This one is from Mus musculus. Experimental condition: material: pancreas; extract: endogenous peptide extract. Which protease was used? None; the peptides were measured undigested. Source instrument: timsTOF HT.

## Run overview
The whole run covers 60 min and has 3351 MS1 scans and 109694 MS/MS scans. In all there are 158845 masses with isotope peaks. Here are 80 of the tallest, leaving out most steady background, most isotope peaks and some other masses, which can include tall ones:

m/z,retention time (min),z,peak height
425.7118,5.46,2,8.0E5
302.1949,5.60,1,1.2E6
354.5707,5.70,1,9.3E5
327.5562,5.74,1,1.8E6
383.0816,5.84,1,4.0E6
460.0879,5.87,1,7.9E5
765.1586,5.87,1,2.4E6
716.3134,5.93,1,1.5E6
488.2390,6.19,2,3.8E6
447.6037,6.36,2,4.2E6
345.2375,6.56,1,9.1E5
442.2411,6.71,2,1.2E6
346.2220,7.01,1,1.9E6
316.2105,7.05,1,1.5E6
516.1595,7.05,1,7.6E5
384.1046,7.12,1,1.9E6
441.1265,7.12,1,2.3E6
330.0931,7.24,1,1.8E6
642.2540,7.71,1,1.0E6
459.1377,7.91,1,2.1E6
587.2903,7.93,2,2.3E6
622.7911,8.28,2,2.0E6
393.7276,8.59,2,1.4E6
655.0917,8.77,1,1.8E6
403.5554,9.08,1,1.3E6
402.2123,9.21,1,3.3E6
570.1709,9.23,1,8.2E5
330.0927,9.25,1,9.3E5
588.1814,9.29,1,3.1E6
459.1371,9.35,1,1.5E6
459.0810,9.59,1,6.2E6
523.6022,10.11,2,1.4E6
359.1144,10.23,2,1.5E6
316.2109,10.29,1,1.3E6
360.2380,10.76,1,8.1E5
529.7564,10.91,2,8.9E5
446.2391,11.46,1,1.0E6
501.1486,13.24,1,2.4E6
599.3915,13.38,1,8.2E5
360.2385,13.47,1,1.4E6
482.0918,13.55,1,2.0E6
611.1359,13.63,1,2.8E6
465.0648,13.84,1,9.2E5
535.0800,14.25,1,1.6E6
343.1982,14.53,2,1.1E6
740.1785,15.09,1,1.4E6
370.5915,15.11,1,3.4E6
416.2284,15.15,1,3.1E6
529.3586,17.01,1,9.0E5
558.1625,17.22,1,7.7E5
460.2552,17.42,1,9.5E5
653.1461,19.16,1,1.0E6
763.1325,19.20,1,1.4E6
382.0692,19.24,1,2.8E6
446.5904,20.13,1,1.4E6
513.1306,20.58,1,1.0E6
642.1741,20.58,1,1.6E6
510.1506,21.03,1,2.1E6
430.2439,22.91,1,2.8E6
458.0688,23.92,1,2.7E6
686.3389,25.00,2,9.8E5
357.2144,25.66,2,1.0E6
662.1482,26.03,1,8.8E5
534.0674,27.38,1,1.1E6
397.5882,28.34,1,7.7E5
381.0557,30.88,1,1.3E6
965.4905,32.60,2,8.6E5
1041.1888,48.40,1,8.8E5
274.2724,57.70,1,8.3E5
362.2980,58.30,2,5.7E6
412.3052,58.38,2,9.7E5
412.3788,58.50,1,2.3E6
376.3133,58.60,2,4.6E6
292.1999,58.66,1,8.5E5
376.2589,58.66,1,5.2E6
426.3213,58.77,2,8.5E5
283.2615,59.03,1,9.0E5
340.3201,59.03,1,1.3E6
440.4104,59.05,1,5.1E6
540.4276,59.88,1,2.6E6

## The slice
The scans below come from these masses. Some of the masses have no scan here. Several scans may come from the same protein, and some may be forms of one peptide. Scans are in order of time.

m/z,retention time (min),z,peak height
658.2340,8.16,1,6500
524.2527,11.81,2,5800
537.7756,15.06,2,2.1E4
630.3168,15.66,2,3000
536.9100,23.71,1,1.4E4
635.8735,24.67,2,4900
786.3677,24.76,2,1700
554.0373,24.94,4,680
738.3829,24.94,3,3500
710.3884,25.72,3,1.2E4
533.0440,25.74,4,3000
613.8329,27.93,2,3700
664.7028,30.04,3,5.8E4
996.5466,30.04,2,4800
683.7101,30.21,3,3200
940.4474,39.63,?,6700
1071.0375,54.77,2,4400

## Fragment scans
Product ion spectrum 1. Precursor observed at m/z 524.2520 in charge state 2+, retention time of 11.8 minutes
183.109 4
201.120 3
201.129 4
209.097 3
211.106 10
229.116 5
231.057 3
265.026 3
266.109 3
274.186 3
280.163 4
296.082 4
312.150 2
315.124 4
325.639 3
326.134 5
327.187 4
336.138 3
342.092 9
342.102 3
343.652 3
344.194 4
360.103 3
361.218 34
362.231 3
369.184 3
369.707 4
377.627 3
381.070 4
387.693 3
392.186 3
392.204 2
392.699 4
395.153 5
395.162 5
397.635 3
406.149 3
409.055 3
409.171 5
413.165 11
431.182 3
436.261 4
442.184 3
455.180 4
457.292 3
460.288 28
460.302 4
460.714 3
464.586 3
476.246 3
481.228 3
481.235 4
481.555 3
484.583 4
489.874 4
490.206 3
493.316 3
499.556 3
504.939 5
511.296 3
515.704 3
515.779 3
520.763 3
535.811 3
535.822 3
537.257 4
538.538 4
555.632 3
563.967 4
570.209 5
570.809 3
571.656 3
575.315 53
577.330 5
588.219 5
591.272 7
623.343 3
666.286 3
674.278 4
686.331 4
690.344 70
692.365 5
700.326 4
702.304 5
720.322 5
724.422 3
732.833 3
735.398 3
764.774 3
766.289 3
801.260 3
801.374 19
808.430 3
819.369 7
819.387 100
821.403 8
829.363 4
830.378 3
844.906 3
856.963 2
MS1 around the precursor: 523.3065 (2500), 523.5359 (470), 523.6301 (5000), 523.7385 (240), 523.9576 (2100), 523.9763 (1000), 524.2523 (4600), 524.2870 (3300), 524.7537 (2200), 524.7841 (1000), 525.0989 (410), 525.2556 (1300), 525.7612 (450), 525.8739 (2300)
Annotated peaks:
274.19: y2 +RV
361.22: y3 +S
460.29: y4 +V
575.32: y5 +D
690.34: y6 +D
819.39: y7 +E
229.12: b2 +EV
588.22: b5 +EDD
344.19: y3-17
801.37: y7-18
211.11: b2-18
455.18: b4-18
570.21: b5-18
201.12: a2
342.09: internal EDD-18
360.10: internal EDD
Putative IDs:
1. EVEDDVSRV (99%)
From: Chymotrypsin-like elastase family member 2A (Cela2a, P05208)

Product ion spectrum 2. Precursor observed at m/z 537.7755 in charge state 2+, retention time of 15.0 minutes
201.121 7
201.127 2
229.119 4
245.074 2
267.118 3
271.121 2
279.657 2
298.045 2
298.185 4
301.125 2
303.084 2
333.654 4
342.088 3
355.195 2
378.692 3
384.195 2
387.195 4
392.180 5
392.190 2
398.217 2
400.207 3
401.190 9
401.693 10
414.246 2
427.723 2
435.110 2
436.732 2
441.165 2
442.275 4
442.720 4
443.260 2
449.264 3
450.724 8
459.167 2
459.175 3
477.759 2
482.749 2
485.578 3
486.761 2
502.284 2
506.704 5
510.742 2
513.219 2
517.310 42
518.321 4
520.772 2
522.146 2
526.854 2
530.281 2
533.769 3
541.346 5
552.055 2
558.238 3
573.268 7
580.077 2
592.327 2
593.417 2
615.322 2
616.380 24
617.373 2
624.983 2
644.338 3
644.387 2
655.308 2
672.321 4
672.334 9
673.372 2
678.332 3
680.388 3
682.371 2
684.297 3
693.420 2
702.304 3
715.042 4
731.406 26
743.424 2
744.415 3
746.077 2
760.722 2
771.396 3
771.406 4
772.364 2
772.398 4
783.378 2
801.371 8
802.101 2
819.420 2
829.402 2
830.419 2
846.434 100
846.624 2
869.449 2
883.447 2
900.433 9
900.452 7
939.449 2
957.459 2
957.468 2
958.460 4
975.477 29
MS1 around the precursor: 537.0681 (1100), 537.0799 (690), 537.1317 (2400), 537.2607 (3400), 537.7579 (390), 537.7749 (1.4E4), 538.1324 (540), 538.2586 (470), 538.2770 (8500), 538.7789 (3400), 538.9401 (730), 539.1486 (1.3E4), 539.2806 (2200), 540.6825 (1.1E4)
Annotated peaks:
517.31: y5
616.38: y6 +V
731.41: y7 +D
846.43: y8 +D
975.48: y9 +E
229.12: b2 +VE
459.18: b4 +DD
558.24: b5 +V
801.37: b7 +SR
401.19: b7^2
900.43: b8 +V
450.72: b8^2
829.40: y8-17
957.46: y9-18
958.46: y9-17
441.17: b4-18
392.19: b7-18^2
201.12: a2
442.28: internal VSRV
Putative IDs:
1. VEDDVSRVVG (99%)
From: Chymotrypsin-like elastase family member 2A (Cela2a, P05208)

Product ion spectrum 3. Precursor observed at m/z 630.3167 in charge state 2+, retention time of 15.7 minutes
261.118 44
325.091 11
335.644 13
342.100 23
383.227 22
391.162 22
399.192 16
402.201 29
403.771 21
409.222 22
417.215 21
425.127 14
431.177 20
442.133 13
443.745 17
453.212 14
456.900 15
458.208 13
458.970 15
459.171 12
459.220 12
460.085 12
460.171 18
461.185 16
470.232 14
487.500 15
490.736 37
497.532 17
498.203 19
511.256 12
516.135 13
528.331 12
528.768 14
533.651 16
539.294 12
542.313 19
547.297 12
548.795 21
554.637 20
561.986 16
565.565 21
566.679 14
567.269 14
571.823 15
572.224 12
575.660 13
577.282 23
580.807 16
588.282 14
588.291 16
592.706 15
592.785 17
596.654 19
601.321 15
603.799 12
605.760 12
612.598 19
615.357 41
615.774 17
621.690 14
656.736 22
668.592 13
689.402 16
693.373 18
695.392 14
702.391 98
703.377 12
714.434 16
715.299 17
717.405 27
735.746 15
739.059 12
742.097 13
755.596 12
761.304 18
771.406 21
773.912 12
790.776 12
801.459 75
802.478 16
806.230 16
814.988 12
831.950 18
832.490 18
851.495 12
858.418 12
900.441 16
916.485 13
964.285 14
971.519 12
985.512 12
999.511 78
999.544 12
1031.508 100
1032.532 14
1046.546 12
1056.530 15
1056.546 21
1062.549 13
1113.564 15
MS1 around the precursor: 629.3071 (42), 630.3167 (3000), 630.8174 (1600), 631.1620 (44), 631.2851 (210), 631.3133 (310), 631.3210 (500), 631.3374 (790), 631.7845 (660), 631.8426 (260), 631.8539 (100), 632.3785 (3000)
Against scan 2, the neutral mass is about 185.08 Da heavier. The peaks in common include scan 2's b4 and b8. Moved by the same mass: scan 2's y5 to 702.39 (y7 here), y6 to 801.46 (y8 here), y7 to 916.49 (y9 here), y8 to 1031.51 (y10 here).
Annotated peaks:
261.12: y3 +GGQ
615.36: y6 +RVV
702.39: y7 +S
801.46: y8 +V
916.49: y9 +D
1031.51: y10 +D
459.17: b4
900.44: b8
999.51: b9 +V
1056.53: b10 +G
528.77: b10^2
1113.56: b11 +G
431.18: a4
971.52: a9
Putative IDs:
1. VEDDVSRVVGGQ (99%)
From: Chymotrypsin-like elastase family member 2A (Cela2a, P05208)

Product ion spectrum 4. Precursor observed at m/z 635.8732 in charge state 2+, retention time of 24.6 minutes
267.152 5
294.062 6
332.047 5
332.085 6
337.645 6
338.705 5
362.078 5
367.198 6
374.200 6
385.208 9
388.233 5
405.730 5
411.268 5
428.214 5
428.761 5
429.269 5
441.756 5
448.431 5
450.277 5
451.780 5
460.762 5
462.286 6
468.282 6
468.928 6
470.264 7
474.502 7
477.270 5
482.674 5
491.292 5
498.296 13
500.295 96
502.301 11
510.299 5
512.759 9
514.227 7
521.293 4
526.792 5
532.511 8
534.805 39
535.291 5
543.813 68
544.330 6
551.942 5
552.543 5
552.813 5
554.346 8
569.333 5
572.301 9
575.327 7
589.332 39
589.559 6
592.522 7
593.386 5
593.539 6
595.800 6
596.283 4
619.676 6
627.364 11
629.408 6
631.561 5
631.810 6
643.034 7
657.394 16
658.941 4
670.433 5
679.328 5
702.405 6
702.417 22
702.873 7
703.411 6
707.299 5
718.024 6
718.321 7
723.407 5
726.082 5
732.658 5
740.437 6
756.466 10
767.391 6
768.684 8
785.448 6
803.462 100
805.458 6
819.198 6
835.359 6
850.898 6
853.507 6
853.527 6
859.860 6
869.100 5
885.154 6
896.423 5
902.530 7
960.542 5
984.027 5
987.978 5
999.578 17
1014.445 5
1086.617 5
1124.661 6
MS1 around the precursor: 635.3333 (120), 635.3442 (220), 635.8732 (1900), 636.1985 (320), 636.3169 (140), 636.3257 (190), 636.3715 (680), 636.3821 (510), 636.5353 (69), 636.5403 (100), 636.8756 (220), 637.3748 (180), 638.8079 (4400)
Annotated peaks:
374.20: y3 +NIQ
502.30: y4 +K
589.33: y5 +S
702.42: y6 +L
803.46: y7 +T
902.53: y8 +V
999.58: y9 +P
500.30: y9^2
1086.62: y10 +S
543.81: y10^2
468.28: b5
569.33: b6 +T
1124.66: b11
572.30: y5-17
785.45: y7-18
491.29: y9-18^2
534.81: y10-18^2
535.29: y10-17^2
450.28: b5-18
627.36: precursor-17^2
385.21: internal SPVT
498.30: internal PVTLS
Putative IDs:
1. LASPVTLSKNIQ (99%)
From: Chymotrypsin-like elastase family member 2A (Cela2a, P05208)

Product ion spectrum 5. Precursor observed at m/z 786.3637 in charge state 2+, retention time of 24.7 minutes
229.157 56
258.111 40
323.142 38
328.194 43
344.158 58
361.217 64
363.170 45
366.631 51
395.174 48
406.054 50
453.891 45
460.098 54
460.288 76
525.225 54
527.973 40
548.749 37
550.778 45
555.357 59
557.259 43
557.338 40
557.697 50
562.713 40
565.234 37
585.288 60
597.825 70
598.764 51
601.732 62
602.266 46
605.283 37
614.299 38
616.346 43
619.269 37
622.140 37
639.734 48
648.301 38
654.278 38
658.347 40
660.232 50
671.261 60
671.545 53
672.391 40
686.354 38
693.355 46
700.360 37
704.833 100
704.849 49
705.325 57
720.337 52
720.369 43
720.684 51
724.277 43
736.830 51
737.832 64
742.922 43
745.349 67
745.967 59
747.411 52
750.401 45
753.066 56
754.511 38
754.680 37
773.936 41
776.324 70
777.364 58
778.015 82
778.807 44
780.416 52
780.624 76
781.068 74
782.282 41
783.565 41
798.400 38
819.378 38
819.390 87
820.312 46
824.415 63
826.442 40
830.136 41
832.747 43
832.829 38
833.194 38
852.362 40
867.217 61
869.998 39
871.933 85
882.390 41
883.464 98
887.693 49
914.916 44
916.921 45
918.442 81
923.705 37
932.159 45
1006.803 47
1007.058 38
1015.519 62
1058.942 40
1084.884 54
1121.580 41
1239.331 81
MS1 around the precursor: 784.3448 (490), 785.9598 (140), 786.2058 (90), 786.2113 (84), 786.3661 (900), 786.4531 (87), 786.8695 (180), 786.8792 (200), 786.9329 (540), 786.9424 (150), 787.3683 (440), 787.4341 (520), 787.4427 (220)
Relative to scan 1, the neutral mass is about 524.22 Da heavier. Recurring here: scan 1's y3, y4 and y7.
Annotated peaks:
361.22: y3 +SRV
460.29: y4 +V
819.39: y7 +EDD
918.44: y8 +V
704.83: y12^2
525.23: b4
654.28: b5 +E
882.39: b7 +VE
344.16: b3-18
777.36: precursor-18^2
Putative IDs:
1. YPTYEVEDDVSRV (90%)
From: Chymotrypsin-like elastase family member 2A (Cela2a, P05208)

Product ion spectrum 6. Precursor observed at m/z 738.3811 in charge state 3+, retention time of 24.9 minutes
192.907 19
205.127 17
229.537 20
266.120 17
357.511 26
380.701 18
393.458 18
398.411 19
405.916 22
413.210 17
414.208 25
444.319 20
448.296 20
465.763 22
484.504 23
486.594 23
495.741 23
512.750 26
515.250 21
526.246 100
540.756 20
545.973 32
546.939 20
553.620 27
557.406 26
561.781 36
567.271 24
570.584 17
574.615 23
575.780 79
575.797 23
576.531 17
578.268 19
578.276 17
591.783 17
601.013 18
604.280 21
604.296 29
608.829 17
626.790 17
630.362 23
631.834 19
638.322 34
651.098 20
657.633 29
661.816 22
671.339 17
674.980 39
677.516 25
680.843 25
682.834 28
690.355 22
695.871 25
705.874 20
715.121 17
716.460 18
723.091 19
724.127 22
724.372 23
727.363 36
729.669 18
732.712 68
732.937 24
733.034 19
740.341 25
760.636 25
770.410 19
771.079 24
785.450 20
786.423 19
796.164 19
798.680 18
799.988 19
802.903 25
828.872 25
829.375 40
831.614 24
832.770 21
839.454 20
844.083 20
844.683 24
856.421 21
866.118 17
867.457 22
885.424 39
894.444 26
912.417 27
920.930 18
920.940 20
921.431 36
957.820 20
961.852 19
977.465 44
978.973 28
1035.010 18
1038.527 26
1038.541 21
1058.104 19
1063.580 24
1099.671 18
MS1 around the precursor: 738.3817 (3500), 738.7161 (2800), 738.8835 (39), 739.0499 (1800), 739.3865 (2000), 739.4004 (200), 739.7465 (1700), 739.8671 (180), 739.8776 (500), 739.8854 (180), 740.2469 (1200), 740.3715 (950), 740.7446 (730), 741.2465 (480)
Annotated peaks:
444.32: y4
557.41: y5 +I
1063.58: y10
1038.54: y18^2
526.25: b8^2
575.78: b9^2 +V
604.30: b10^2 +G
828.87: b14^2
885.42: b15^2 +I
920.93: b16^2 +A
977.47: b17^2 +L
567.27: b9-17^2
912.42: b16-17^2
732.71: precursor-17^3
829.38: b14^2 iso1
921.43: b16^2 iso1
Putative IDs:
1. HQRWNSQNVGNGYDIALIK (99%)
From: Chymotrypsin-like elastase family member 2A (Cela2a, P05208)

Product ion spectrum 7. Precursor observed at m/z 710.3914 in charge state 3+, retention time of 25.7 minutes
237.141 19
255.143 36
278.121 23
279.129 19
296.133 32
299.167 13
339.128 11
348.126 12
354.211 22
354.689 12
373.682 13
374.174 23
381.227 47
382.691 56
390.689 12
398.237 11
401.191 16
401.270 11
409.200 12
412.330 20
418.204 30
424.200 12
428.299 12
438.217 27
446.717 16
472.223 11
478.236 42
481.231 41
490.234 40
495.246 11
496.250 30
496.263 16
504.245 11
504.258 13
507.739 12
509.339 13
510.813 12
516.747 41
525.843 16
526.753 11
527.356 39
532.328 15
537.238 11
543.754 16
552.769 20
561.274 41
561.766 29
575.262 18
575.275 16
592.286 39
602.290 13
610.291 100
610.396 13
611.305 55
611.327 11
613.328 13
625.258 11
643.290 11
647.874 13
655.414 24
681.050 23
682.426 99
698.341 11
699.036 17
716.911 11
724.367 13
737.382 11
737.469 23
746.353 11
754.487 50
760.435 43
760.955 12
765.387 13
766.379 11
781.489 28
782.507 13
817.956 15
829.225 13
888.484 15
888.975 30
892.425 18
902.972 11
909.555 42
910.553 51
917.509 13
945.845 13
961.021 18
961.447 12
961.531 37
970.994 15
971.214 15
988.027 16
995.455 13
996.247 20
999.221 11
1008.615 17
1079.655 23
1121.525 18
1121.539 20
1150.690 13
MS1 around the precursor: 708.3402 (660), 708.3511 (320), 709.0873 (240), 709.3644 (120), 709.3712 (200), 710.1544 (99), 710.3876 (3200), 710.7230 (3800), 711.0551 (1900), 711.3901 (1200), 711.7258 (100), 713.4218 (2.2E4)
Annotated peaks:
255.14: y2 +VH
354.21: y3 +V
682.43: y6 +SKL
781.49: y7 +V
909.56: y8 +Q
1008.62: y9 +V
1079.66: y10 +A
1150.69: y11 +A
647.87: y13^2 +GS
760.44: y16^2 +PGA
917.51: y19^2 +LSN
961.02: y20^2 +S
296.13: b3 +AHS
496.25: b5 +LS
610.29: b6 +N
382.69: b8^2 +PG
418.20: b9^2 +A
892.43: b10 +G
446.72: b10^2
490.23: b11^2 +S
1121.54: b13 +AA
561.27: b13^2
724.37: b16^2 +VQV
888.48: b19^2 +SKL
278.12: b3-18
478.24: b5-18
592.29: b6-18
746.35: b8-18
373.68: b8-18^2
374.17: b8-17^2
409.20: b9-18^2
961.45: b11-18
481.23: b11-18^2
516.75: b12-18^2
602.29: b14-17^2
398.24: internal AVQV
Putative IDs:
1. AHSLSNPGAGSAAVQVSKLVVH (99%)
From: Chymotrypsin-like elastase family member 2A (Cela2a, P05208)

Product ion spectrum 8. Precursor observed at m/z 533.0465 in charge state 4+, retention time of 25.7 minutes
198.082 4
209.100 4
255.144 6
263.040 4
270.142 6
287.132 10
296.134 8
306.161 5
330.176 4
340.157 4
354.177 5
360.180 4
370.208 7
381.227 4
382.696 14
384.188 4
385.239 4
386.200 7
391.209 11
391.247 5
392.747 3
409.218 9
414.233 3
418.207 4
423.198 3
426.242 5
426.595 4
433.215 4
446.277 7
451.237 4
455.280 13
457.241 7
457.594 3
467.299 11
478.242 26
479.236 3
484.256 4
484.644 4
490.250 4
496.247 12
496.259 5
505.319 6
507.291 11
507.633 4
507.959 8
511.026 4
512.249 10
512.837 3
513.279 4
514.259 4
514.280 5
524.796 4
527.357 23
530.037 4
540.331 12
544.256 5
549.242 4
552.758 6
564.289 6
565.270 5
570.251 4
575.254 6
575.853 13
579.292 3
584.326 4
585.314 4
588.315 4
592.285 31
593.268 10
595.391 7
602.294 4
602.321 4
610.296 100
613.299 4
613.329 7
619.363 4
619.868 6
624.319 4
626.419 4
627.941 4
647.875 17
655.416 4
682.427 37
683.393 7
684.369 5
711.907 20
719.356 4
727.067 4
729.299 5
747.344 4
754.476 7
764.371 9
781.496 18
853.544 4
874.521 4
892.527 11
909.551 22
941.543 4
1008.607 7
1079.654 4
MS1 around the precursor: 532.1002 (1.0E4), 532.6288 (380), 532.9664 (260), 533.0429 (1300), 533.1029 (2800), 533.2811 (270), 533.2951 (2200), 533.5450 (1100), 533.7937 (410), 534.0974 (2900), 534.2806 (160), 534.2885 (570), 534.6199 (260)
Same neutral mass as scan 7, in a different charge state and at about the same time. Recurring here: scan 7's b9^2, y2, y6, y7, y8, y9, y10 and y13^2.
Annotated peaks:
255.14: y2 +VH
467.30: y4 +LV
595.39: y5 +K
682.43: y6 +S
781.50: y7 +V
391.25: y7^2
909.55: y8 +Q
455.28: y8^2
1008.61: y9 +V
1079.65: y10 +A
540.33: y10^2
575.85: y11^2 +A
619.36: y12^2 +S
647.88: y13^2 +G
683.39: y14^2 +A
711.91: y15^2 +G
507.29: y16^3 +P
209.10: b2 +AH
296.13: b3 +S
409.22: b4 +L
496.25: b5 +S
610.30: b6 +N
354.18: b7^2 +P
764.37: b8 +G
418.21: b9^2 +A
892.53: y8-17
446.28: y8-18^2
391.21: b4-18
478.24: b5-18
592.29: b6-18
593.27: b6-17
747.34: b8-17
552.76: b13-17^2
602.29: b14-17^2
287.13: internal AGSA
370.21: internal AAVQ
414.23: internal VQVS
Putative IDs:
1. AHSLSNPGAGSAAVQVSKLVVH (99%)
From: Chymotrypsin-like elastase family member 2A (Cela2a, P05208)

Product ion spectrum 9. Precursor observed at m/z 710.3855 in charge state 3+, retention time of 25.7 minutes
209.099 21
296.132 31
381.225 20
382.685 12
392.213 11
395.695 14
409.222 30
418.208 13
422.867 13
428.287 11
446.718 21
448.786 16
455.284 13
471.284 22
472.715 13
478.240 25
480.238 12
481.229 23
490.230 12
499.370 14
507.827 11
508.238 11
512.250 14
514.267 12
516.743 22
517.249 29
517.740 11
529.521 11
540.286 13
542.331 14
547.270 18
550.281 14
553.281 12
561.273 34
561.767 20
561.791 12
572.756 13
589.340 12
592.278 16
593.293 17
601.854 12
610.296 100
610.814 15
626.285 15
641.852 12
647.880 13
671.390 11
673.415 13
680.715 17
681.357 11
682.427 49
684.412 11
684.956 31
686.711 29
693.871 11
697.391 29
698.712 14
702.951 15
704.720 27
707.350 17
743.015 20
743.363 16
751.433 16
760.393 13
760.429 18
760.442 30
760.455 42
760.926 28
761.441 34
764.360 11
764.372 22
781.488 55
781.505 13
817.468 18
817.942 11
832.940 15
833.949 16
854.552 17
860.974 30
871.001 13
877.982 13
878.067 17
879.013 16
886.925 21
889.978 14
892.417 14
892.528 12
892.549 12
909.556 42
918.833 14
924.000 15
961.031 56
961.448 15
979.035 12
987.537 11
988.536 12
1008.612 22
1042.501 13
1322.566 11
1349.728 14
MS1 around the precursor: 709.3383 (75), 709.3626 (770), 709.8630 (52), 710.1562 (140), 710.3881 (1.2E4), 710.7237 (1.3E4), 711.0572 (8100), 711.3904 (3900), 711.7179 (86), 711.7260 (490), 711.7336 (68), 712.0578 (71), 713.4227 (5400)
Same precursor as scan 7 and at about the same time. The peaks in common include scan 7's b13^2, y6, y7, y8, y9, y13^2, y16^2 and y20^2.
Annotated peaks:
682.43: y6
781.49: y7 +V
909.56: y8 +Q
455.28: y8^2
1008.61: y9 +V
647.88: y13^2
760.43: y16^2 +PGA
817.47: y17^2 +N
860.97: y18^2 +S
961.03: y20^2 +SL
686.71: y21^3 +H
209.10: b2 +AH
296.13: b3 +S
409.22: b4 +L
610.30: b6 +SN
707.35: b7 +P
764.37: b8 +G
382.69: b8^2
418.21: b9^2 +A
892.42: b10 +G
446.72: b10^2
490.23: b11^2 +S
561.27: b13^2 +AA
610.81: b14^2 +V
987.54: b21^2
892.53: y8-17
751.43: y16-18^2
478.24: b5-18
592.28: b6-18
961.45: b11-18
481.23: b11-18^2
516.74: b12-18^2
979.04: b21-17^2
381.23: a4
704.72: precursor-17^3
428.29: internal VSKL
760.93: y16^2 iso1
Putative IDs:
1. AHSLSNPGAGSAAVQVSKLVVH (99%)
From: Chymotrypsin-like elastase family member 2A (Cela2a, P05208)

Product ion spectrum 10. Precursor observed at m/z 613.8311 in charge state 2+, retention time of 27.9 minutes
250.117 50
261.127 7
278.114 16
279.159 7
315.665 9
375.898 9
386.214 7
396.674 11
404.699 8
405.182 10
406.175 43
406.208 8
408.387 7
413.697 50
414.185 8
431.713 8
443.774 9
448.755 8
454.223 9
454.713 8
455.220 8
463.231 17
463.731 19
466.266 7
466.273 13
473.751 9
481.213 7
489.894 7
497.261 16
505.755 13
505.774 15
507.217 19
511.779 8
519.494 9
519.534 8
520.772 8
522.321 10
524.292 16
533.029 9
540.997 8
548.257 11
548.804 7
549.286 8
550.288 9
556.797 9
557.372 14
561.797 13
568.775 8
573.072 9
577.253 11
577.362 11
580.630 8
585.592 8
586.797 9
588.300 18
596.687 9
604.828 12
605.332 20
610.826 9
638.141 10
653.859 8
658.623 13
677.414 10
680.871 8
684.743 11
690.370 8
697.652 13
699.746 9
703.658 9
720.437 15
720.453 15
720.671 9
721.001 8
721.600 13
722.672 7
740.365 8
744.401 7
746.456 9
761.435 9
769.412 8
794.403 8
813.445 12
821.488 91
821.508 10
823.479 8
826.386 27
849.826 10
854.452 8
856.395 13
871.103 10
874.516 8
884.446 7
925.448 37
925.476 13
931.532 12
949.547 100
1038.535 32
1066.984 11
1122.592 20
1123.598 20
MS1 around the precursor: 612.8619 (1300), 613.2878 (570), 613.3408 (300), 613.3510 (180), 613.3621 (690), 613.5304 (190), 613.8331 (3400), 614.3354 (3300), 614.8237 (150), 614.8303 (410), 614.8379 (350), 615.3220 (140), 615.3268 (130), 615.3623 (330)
Annotated peaks:
557.37: y5
720.44: y6 +Y
821.49: y7 +T
949.55: y8 +Q
278.11: b2 +NY
406.18: b3 +Q
507.22: b4 +T
826.39: b6 +YR
413.70: b6^2
925.45: b7 +V
463.23: b7^2
1038.54: b8 +L
931.53: y8-18
466.27: y8-18^2
405.18: b6-17^2
454.22: b7-18^2
454.71: b7-17^2
250.12: a2
604.83: precursor-18^2
463.73: b7^2 iso1
Putative IDs:
1. NYQTYRVLLG (99%)
From: Chymotrypsin-like elastase family member 2A (Cela2a, P05208)

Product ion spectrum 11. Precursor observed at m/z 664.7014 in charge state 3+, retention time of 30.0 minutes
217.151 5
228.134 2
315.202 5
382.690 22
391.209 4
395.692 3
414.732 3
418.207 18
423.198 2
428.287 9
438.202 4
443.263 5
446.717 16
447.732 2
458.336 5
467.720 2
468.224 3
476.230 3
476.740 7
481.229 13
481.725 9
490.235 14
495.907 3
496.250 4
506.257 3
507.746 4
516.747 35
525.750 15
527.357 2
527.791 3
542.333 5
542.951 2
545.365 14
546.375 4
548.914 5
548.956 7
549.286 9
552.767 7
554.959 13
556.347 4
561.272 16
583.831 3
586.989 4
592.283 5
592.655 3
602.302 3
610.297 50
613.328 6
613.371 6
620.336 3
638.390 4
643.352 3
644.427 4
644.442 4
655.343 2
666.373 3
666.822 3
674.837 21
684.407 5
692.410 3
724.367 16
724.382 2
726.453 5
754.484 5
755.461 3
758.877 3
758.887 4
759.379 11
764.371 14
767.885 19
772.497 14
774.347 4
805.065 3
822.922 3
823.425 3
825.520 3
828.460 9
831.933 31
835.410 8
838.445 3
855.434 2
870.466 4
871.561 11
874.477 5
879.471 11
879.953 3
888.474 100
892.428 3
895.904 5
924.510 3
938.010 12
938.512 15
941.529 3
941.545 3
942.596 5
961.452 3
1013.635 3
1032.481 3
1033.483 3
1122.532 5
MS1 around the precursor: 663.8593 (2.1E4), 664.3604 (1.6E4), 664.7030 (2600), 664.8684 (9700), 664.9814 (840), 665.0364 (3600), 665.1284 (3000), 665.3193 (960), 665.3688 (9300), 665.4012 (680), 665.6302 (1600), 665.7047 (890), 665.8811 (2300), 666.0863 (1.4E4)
Compared with scan 9, this peptide measures about 137.05 Da lighter. Shared peaks include that scan's b6, b8, b8^2, b9^2, b10, b10^2, b11^2 and b13^2. Shifted by that mass: that scan's y6 to 545.37 (y5 here), y7 to 644.43 (y6 here), y8 to 772.50 (y7 here), y9 to 871.56 (y8 here).
Annotated peaks:
217.15: y2 +VV
458.34: y4 +KL
545.37: y5 +S
644.43: y6 +V
772.50: y7 +Q
871.56: y8 +V
942.60: y9 +A
1013.64: y10 +A
496.25: b5
610.30: b6 +N
764.37: b8 +PG
382.69: b8^2
835.41: b9 +A
418.21: b9^2
892.43: b10 +G
446.72: b10^2
490.24: b11^2 +S
525.75: b12^2 +A
561.27: b13^2 +A
674.84: b15^2 +VQ
724.37: b16^2 +V
767.89: b17^2 +S
831.93: b18^2 +K
888.47: b19^2 +L
938.01: b20^2 +V
527.36: y5-18
754.48: y7-18
755.46: y7-17
391.21: b4-18
592.28: b6-18
438.20: b10-17^2
961.45: b11-18
481.23: b11-18^2
481.73: b11-17^2
1032.48: b12-18
1033.48: b12-17
516.75: b12-18^2
758.88: b17-18^2
759.38: b17-17^2
822.92: b18-18^2
823.43: b18-17^2
879.47: b19-18^2
879.95: b19-17^2
228.13: internal VQ
315.20: internal VSK
428.29: internal VSKL
443.26: internal QVSK
938.51: b20^2 iso1
Putative IDs:
1. AHSLSNPGAGSAAVQVSKLVV (99%)
From: Chymotrypsin-like elastase family member 2A (Cela2a, P05208)

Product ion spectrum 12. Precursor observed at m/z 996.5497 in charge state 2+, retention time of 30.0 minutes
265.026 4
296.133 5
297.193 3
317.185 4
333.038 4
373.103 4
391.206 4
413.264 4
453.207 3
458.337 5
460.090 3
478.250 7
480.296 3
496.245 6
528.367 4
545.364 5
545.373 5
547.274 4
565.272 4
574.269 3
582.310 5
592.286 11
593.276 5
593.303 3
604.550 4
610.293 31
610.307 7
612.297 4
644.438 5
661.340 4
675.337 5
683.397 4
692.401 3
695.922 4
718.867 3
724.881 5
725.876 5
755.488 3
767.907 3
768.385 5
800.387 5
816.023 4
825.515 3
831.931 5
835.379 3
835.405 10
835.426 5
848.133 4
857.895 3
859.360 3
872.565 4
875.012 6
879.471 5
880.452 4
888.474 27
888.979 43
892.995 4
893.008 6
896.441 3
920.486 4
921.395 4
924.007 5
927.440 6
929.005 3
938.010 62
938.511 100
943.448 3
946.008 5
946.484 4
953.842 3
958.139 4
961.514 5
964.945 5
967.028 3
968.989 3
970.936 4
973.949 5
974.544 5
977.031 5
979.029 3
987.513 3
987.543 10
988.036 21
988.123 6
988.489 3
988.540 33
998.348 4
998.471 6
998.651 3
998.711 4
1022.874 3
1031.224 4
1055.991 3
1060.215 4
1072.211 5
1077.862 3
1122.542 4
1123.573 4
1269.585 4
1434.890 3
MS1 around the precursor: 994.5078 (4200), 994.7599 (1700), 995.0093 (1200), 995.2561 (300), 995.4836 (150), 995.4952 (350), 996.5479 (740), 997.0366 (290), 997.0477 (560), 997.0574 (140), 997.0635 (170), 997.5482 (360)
The same neutral mass as scan 11, at another charge and at about the same time. Recurring here: that scan's b6, b9, b18^2, b19^2, b20^2, y4, y5 and y6.
Annotated peaks:
458.34: y4
545.36: y5 +S
644.44: y6 +V
296.13: b3 +AHS
496.25: b5 +LS
610.29: b6 +N
835.41: b9 +PGA
831.93: b18^2
888.47: b19^2 +L
938.01: b20^2 +V
683.40: y15-17^2
391.21: b4-18
478.25: b5-18
592.29: b6-18
593.28: b6-17
879.47: b19-18^2
929.01: b20-18^2
987.54: precursor-18^2
988.04: precursor-17^2
888.98: b19^2 iso1
938.51: b20^2 iso1
988.54: precursor-17^2 iso1
Putative IDs:
1. AHSLSNPGAGSAAVQVSKLVV (99%)
From: Chymotrypsin-like elastase family member 2A (Cela2a, P05208)

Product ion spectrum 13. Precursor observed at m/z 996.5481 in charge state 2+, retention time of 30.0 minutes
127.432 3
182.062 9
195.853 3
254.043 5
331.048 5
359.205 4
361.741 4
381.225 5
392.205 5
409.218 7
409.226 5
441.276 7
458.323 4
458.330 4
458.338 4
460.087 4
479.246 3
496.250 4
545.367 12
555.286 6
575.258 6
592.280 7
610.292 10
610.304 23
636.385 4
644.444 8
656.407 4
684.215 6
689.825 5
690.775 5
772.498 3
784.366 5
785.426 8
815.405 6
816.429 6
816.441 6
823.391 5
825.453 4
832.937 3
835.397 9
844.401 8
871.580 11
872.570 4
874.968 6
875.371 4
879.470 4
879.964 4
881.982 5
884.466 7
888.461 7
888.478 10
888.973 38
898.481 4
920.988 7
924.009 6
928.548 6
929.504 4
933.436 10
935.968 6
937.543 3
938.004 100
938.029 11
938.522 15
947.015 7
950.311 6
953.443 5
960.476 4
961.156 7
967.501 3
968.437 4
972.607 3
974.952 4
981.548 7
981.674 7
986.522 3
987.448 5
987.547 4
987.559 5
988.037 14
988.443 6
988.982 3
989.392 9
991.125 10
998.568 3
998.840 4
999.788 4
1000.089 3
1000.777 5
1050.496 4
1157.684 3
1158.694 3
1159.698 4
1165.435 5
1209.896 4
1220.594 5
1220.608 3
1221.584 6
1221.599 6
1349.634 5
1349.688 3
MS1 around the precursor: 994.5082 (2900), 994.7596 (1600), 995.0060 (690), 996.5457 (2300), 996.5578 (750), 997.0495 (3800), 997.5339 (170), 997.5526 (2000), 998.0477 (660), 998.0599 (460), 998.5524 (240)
Same neutral mass as scan 11, in a different charge state and at about the same time. The peaks in common include that scan's b5, b6, b9, b19^2, b20^2, y4, y5 and y7.
Annotated peaks:
458.33: y4
545.37: y5 +S
644.44: y6 +V
772.50: y7 +Q
1157.68: y12
409.22: b4
496.25: b5 +S
610.29: b6 +N
835.40: b9 +PGA
1050.50: b12 +GSA
1220.61: b14 +AV
888.48: b19^2
938.00: b20^2 +V
592.28: b6-18
879.47: b19-18^2
879.96: b19-17^2
929.50: b20-17^2
381.23: a4
987.55: precursor-18^2
988.04: precursor-17^2
1158.69: y12 iso1
1159.70: y12 iso2
Putative IDs:
1. AHSLSNPGAGSAAVQVSKLVV (99%)
From: Chymotrypsin-like elastase family member 2A (Cela2a, P05208)

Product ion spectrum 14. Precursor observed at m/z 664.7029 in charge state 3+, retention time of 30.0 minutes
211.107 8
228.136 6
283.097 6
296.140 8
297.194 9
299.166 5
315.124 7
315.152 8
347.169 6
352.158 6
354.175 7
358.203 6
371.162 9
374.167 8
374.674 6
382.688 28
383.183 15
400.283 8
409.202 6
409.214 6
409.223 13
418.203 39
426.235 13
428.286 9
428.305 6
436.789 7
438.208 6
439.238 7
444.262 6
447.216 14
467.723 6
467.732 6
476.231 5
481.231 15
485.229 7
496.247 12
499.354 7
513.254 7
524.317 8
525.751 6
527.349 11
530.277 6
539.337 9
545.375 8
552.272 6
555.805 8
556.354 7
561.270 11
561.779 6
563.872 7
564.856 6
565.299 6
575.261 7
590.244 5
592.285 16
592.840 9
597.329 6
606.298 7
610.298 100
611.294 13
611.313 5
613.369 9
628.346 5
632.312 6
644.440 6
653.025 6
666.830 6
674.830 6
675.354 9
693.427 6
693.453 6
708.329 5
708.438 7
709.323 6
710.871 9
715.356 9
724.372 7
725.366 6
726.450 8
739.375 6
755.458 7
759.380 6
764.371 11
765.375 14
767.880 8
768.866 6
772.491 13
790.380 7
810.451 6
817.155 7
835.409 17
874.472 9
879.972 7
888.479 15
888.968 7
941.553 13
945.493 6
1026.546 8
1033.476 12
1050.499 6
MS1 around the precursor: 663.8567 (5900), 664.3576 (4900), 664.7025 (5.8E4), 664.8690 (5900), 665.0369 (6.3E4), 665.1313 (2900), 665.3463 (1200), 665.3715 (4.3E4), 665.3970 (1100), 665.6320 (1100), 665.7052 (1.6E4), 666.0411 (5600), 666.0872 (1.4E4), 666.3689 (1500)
Same neutral mass as scan 12, in a different charge state and at about the same time. Recurring here: scan 12's b3, b5, b6, b9, b19^2, y5 and y6.
Annotated peaks:
545.38: y5
644.44: y6 +V
772.49: y7 +Q
296.14: b3 +AHS
409.22: b4 +L
496.25: b5 +S
610.30: b6 +N
354.18: b7^2 +P
764.37: b8 +G
382.69: b8^2
835.41: b9 +A
418.20: b9^2
1050.50: b12 +GSA
525.75: b12^2
561.27: b13^2 +A
674.83: b15^2 +VQ
724.37: b16^2 +V
767.88: b17^2 +S
888.48: b19^2 +KL
527.35: y5-18
755.46: y7-17
592.29: b6-18
374.17: b8-17^2
409.20: b9-18^2
438.21: b10-17^2
481.23: b11-18^2
1033.48: b12-17
552.27: b13-18^2
715.36: b16-18^2
759.38: b17-17^2
879.97: b19-17^2
228.14: internal VQ
428.29: internal VSKL
Putative IDs:
1. AHSLSNPGAGSAAVQVSKLVV (99%)
From: Chymotrypsin-like elastase family member 2A (Cela2a, P05208)

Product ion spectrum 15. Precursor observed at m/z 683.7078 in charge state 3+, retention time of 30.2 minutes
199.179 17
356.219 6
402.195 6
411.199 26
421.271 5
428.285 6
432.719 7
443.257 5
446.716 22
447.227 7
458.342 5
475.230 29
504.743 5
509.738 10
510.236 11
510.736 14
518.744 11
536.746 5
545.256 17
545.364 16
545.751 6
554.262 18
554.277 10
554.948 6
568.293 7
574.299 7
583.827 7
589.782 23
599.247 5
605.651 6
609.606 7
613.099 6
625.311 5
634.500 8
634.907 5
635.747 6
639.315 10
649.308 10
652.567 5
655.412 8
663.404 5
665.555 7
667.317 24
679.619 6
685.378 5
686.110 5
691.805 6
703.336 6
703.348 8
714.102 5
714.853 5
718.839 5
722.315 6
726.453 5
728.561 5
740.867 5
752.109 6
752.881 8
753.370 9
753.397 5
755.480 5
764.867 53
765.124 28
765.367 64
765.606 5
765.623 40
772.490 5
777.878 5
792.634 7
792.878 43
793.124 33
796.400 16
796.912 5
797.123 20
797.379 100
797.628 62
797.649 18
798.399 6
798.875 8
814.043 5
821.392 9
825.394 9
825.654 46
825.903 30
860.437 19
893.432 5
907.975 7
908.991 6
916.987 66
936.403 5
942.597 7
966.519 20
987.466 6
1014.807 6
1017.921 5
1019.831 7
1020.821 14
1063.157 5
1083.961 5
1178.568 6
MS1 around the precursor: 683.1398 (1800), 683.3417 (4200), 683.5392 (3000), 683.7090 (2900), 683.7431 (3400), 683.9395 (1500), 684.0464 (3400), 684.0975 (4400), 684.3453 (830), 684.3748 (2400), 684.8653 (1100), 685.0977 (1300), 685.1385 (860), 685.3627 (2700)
Relative to scan 14, the neutral mass is about 57.01 Da heavier. Shared peaks include scan 14's y5 and y7. Shifted by that mass, divided by the ion's charge: that scan's b6 to 667.32 (b7 here), b8 to 821.39 (b9 here), b8^2 to 411.20 (b9^2 here), b9^2 to 446.72 (b10^2 here), b12^2 to 554.26 (b13^2 here).
Annotated peaks:
458.34: y4
545.36: y5 +S
772.49: y7 +QV
942.60: y9 +AV
667.32: b7
821.39: b9 +PG
411.20: b9^2
446.72: b10^2 +A
475.23: b11^2 +G
518.74: b12^2 +S
554.26: b13^2 +A
1178.57: b14 +A
589.78: b14^2
639.32: b15^2 +V
703.35: b16^2 +Q
752.88: b17^2 +V
796.40: b18^2 +S
860.44: b19^2 +K
916.99: b20^2 +L
966.52: b21^2 +V
755.48: y7-17
649.31: b7-18
402.20: b9-18^2
509.74: b12-18^2
510.24: b12-17^2
545.26: b13-18^2
545.75: b13-17^2
907.98: b20-18^2
428.29: internal VSKL
Putative IDs:
1. GAHSLSNPGAGSAAVQVSKLVV (99%)
From: Chymotrypsin-like elastase family member 2A (Cela2a, P05208)

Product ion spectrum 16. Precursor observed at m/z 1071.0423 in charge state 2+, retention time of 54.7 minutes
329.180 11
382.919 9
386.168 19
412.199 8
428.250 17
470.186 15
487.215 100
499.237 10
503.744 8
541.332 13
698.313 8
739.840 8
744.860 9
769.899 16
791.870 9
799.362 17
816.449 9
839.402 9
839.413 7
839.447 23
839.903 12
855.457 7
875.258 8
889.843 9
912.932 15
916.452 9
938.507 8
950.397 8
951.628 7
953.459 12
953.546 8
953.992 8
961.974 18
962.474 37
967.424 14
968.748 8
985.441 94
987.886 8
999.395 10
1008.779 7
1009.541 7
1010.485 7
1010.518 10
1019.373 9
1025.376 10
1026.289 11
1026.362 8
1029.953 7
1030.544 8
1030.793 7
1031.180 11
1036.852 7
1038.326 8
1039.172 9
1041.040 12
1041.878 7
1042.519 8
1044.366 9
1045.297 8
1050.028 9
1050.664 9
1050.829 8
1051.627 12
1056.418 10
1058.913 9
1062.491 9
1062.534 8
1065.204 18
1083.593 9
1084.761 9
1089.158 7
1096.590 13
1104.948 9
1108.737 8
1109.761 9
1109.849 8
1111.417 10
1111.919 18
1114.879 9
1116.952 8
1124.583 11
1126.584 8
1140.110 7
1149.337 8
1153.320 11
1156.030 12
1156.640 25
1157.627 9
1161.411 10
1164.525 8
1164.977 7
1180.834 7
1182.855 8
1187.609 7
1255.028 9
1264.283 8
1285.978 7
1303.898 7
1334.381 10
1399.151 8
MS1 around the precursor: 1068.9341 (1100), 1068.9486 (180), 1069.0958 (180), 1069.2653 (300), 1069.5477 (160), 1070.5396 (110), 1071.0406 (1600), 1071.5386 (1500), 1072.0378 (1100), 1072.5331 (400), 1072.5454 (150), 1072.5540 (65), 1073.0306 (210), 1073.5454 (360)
Annotated peaks:
1156.64: y10
386.17: b4
487.22: b5 +T
698.31: b7 +PN
799.36: b8 +T
985.44: b9 +W
428.25: y4-18
541.33: y5-18
470.19: b5-17
967.42: b9-18
1062.53: precursor-17^2
329.18: internal SLQ
412.20: internal PWQ
Putative IDs:
1. GQEATPNTWPWQVSLQVLS (90%)
From: Chymotrypsin-like elastase family member 2A (Cela2a, P05208)

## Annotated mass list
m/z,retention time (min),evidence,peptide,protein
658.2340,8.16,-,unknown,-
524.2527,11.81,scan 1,EVEDDVSRV,Cela2a
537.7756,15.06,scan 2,VEDDVSRVVG,Cela2a
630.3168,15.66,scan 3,VEDDVSRVVGGQ,Cela2a
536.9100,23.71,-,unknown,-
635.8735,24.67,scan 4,LASPVTLSKNIQ,Cela2a
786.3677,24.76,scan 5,YPTYEVEDDVSRV,Cela2a
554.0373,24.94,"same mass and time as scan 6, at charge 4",HQRWNSQNVGNGYDIALIK,Cela2a
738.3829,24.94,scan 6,HQRWNSQNVGNGYDIALIK,Cela2a
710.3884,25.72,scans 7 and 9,AHSLSNPGAGSAAVQVSKLVVH,Cela2a
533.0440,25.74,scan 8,AHSLSNPGAGSAAVQVSKLVVH,Cela2a
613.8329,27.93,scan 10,NYQTYRVLLG,Cela2a
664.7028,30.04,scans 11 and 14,AHSLSNPGAGSAAVQVSKLVV,Cela2a
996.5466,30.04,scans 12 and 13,AHSLSNPGAGSAAVQVSKLVV,Cela2a
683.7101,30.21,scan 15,GAHSLSNPGAGSAAVQVSKLVV,Cela2a
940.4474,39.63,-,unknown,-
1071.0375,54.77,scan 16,GQEATPNTWPWQVSLQVLS,Cela2a

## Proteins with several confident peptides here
- Scans 1, 2, 3, 4, 5, 6, 7, 8, 9, 10, 11, 12, 13, 14, 15 and 16: 11 peptides of Chymotrypsin-like elastase family member 2A (Cela2a, P05208). These scans cover residues 19-52 and 79-140 of its 271 residues.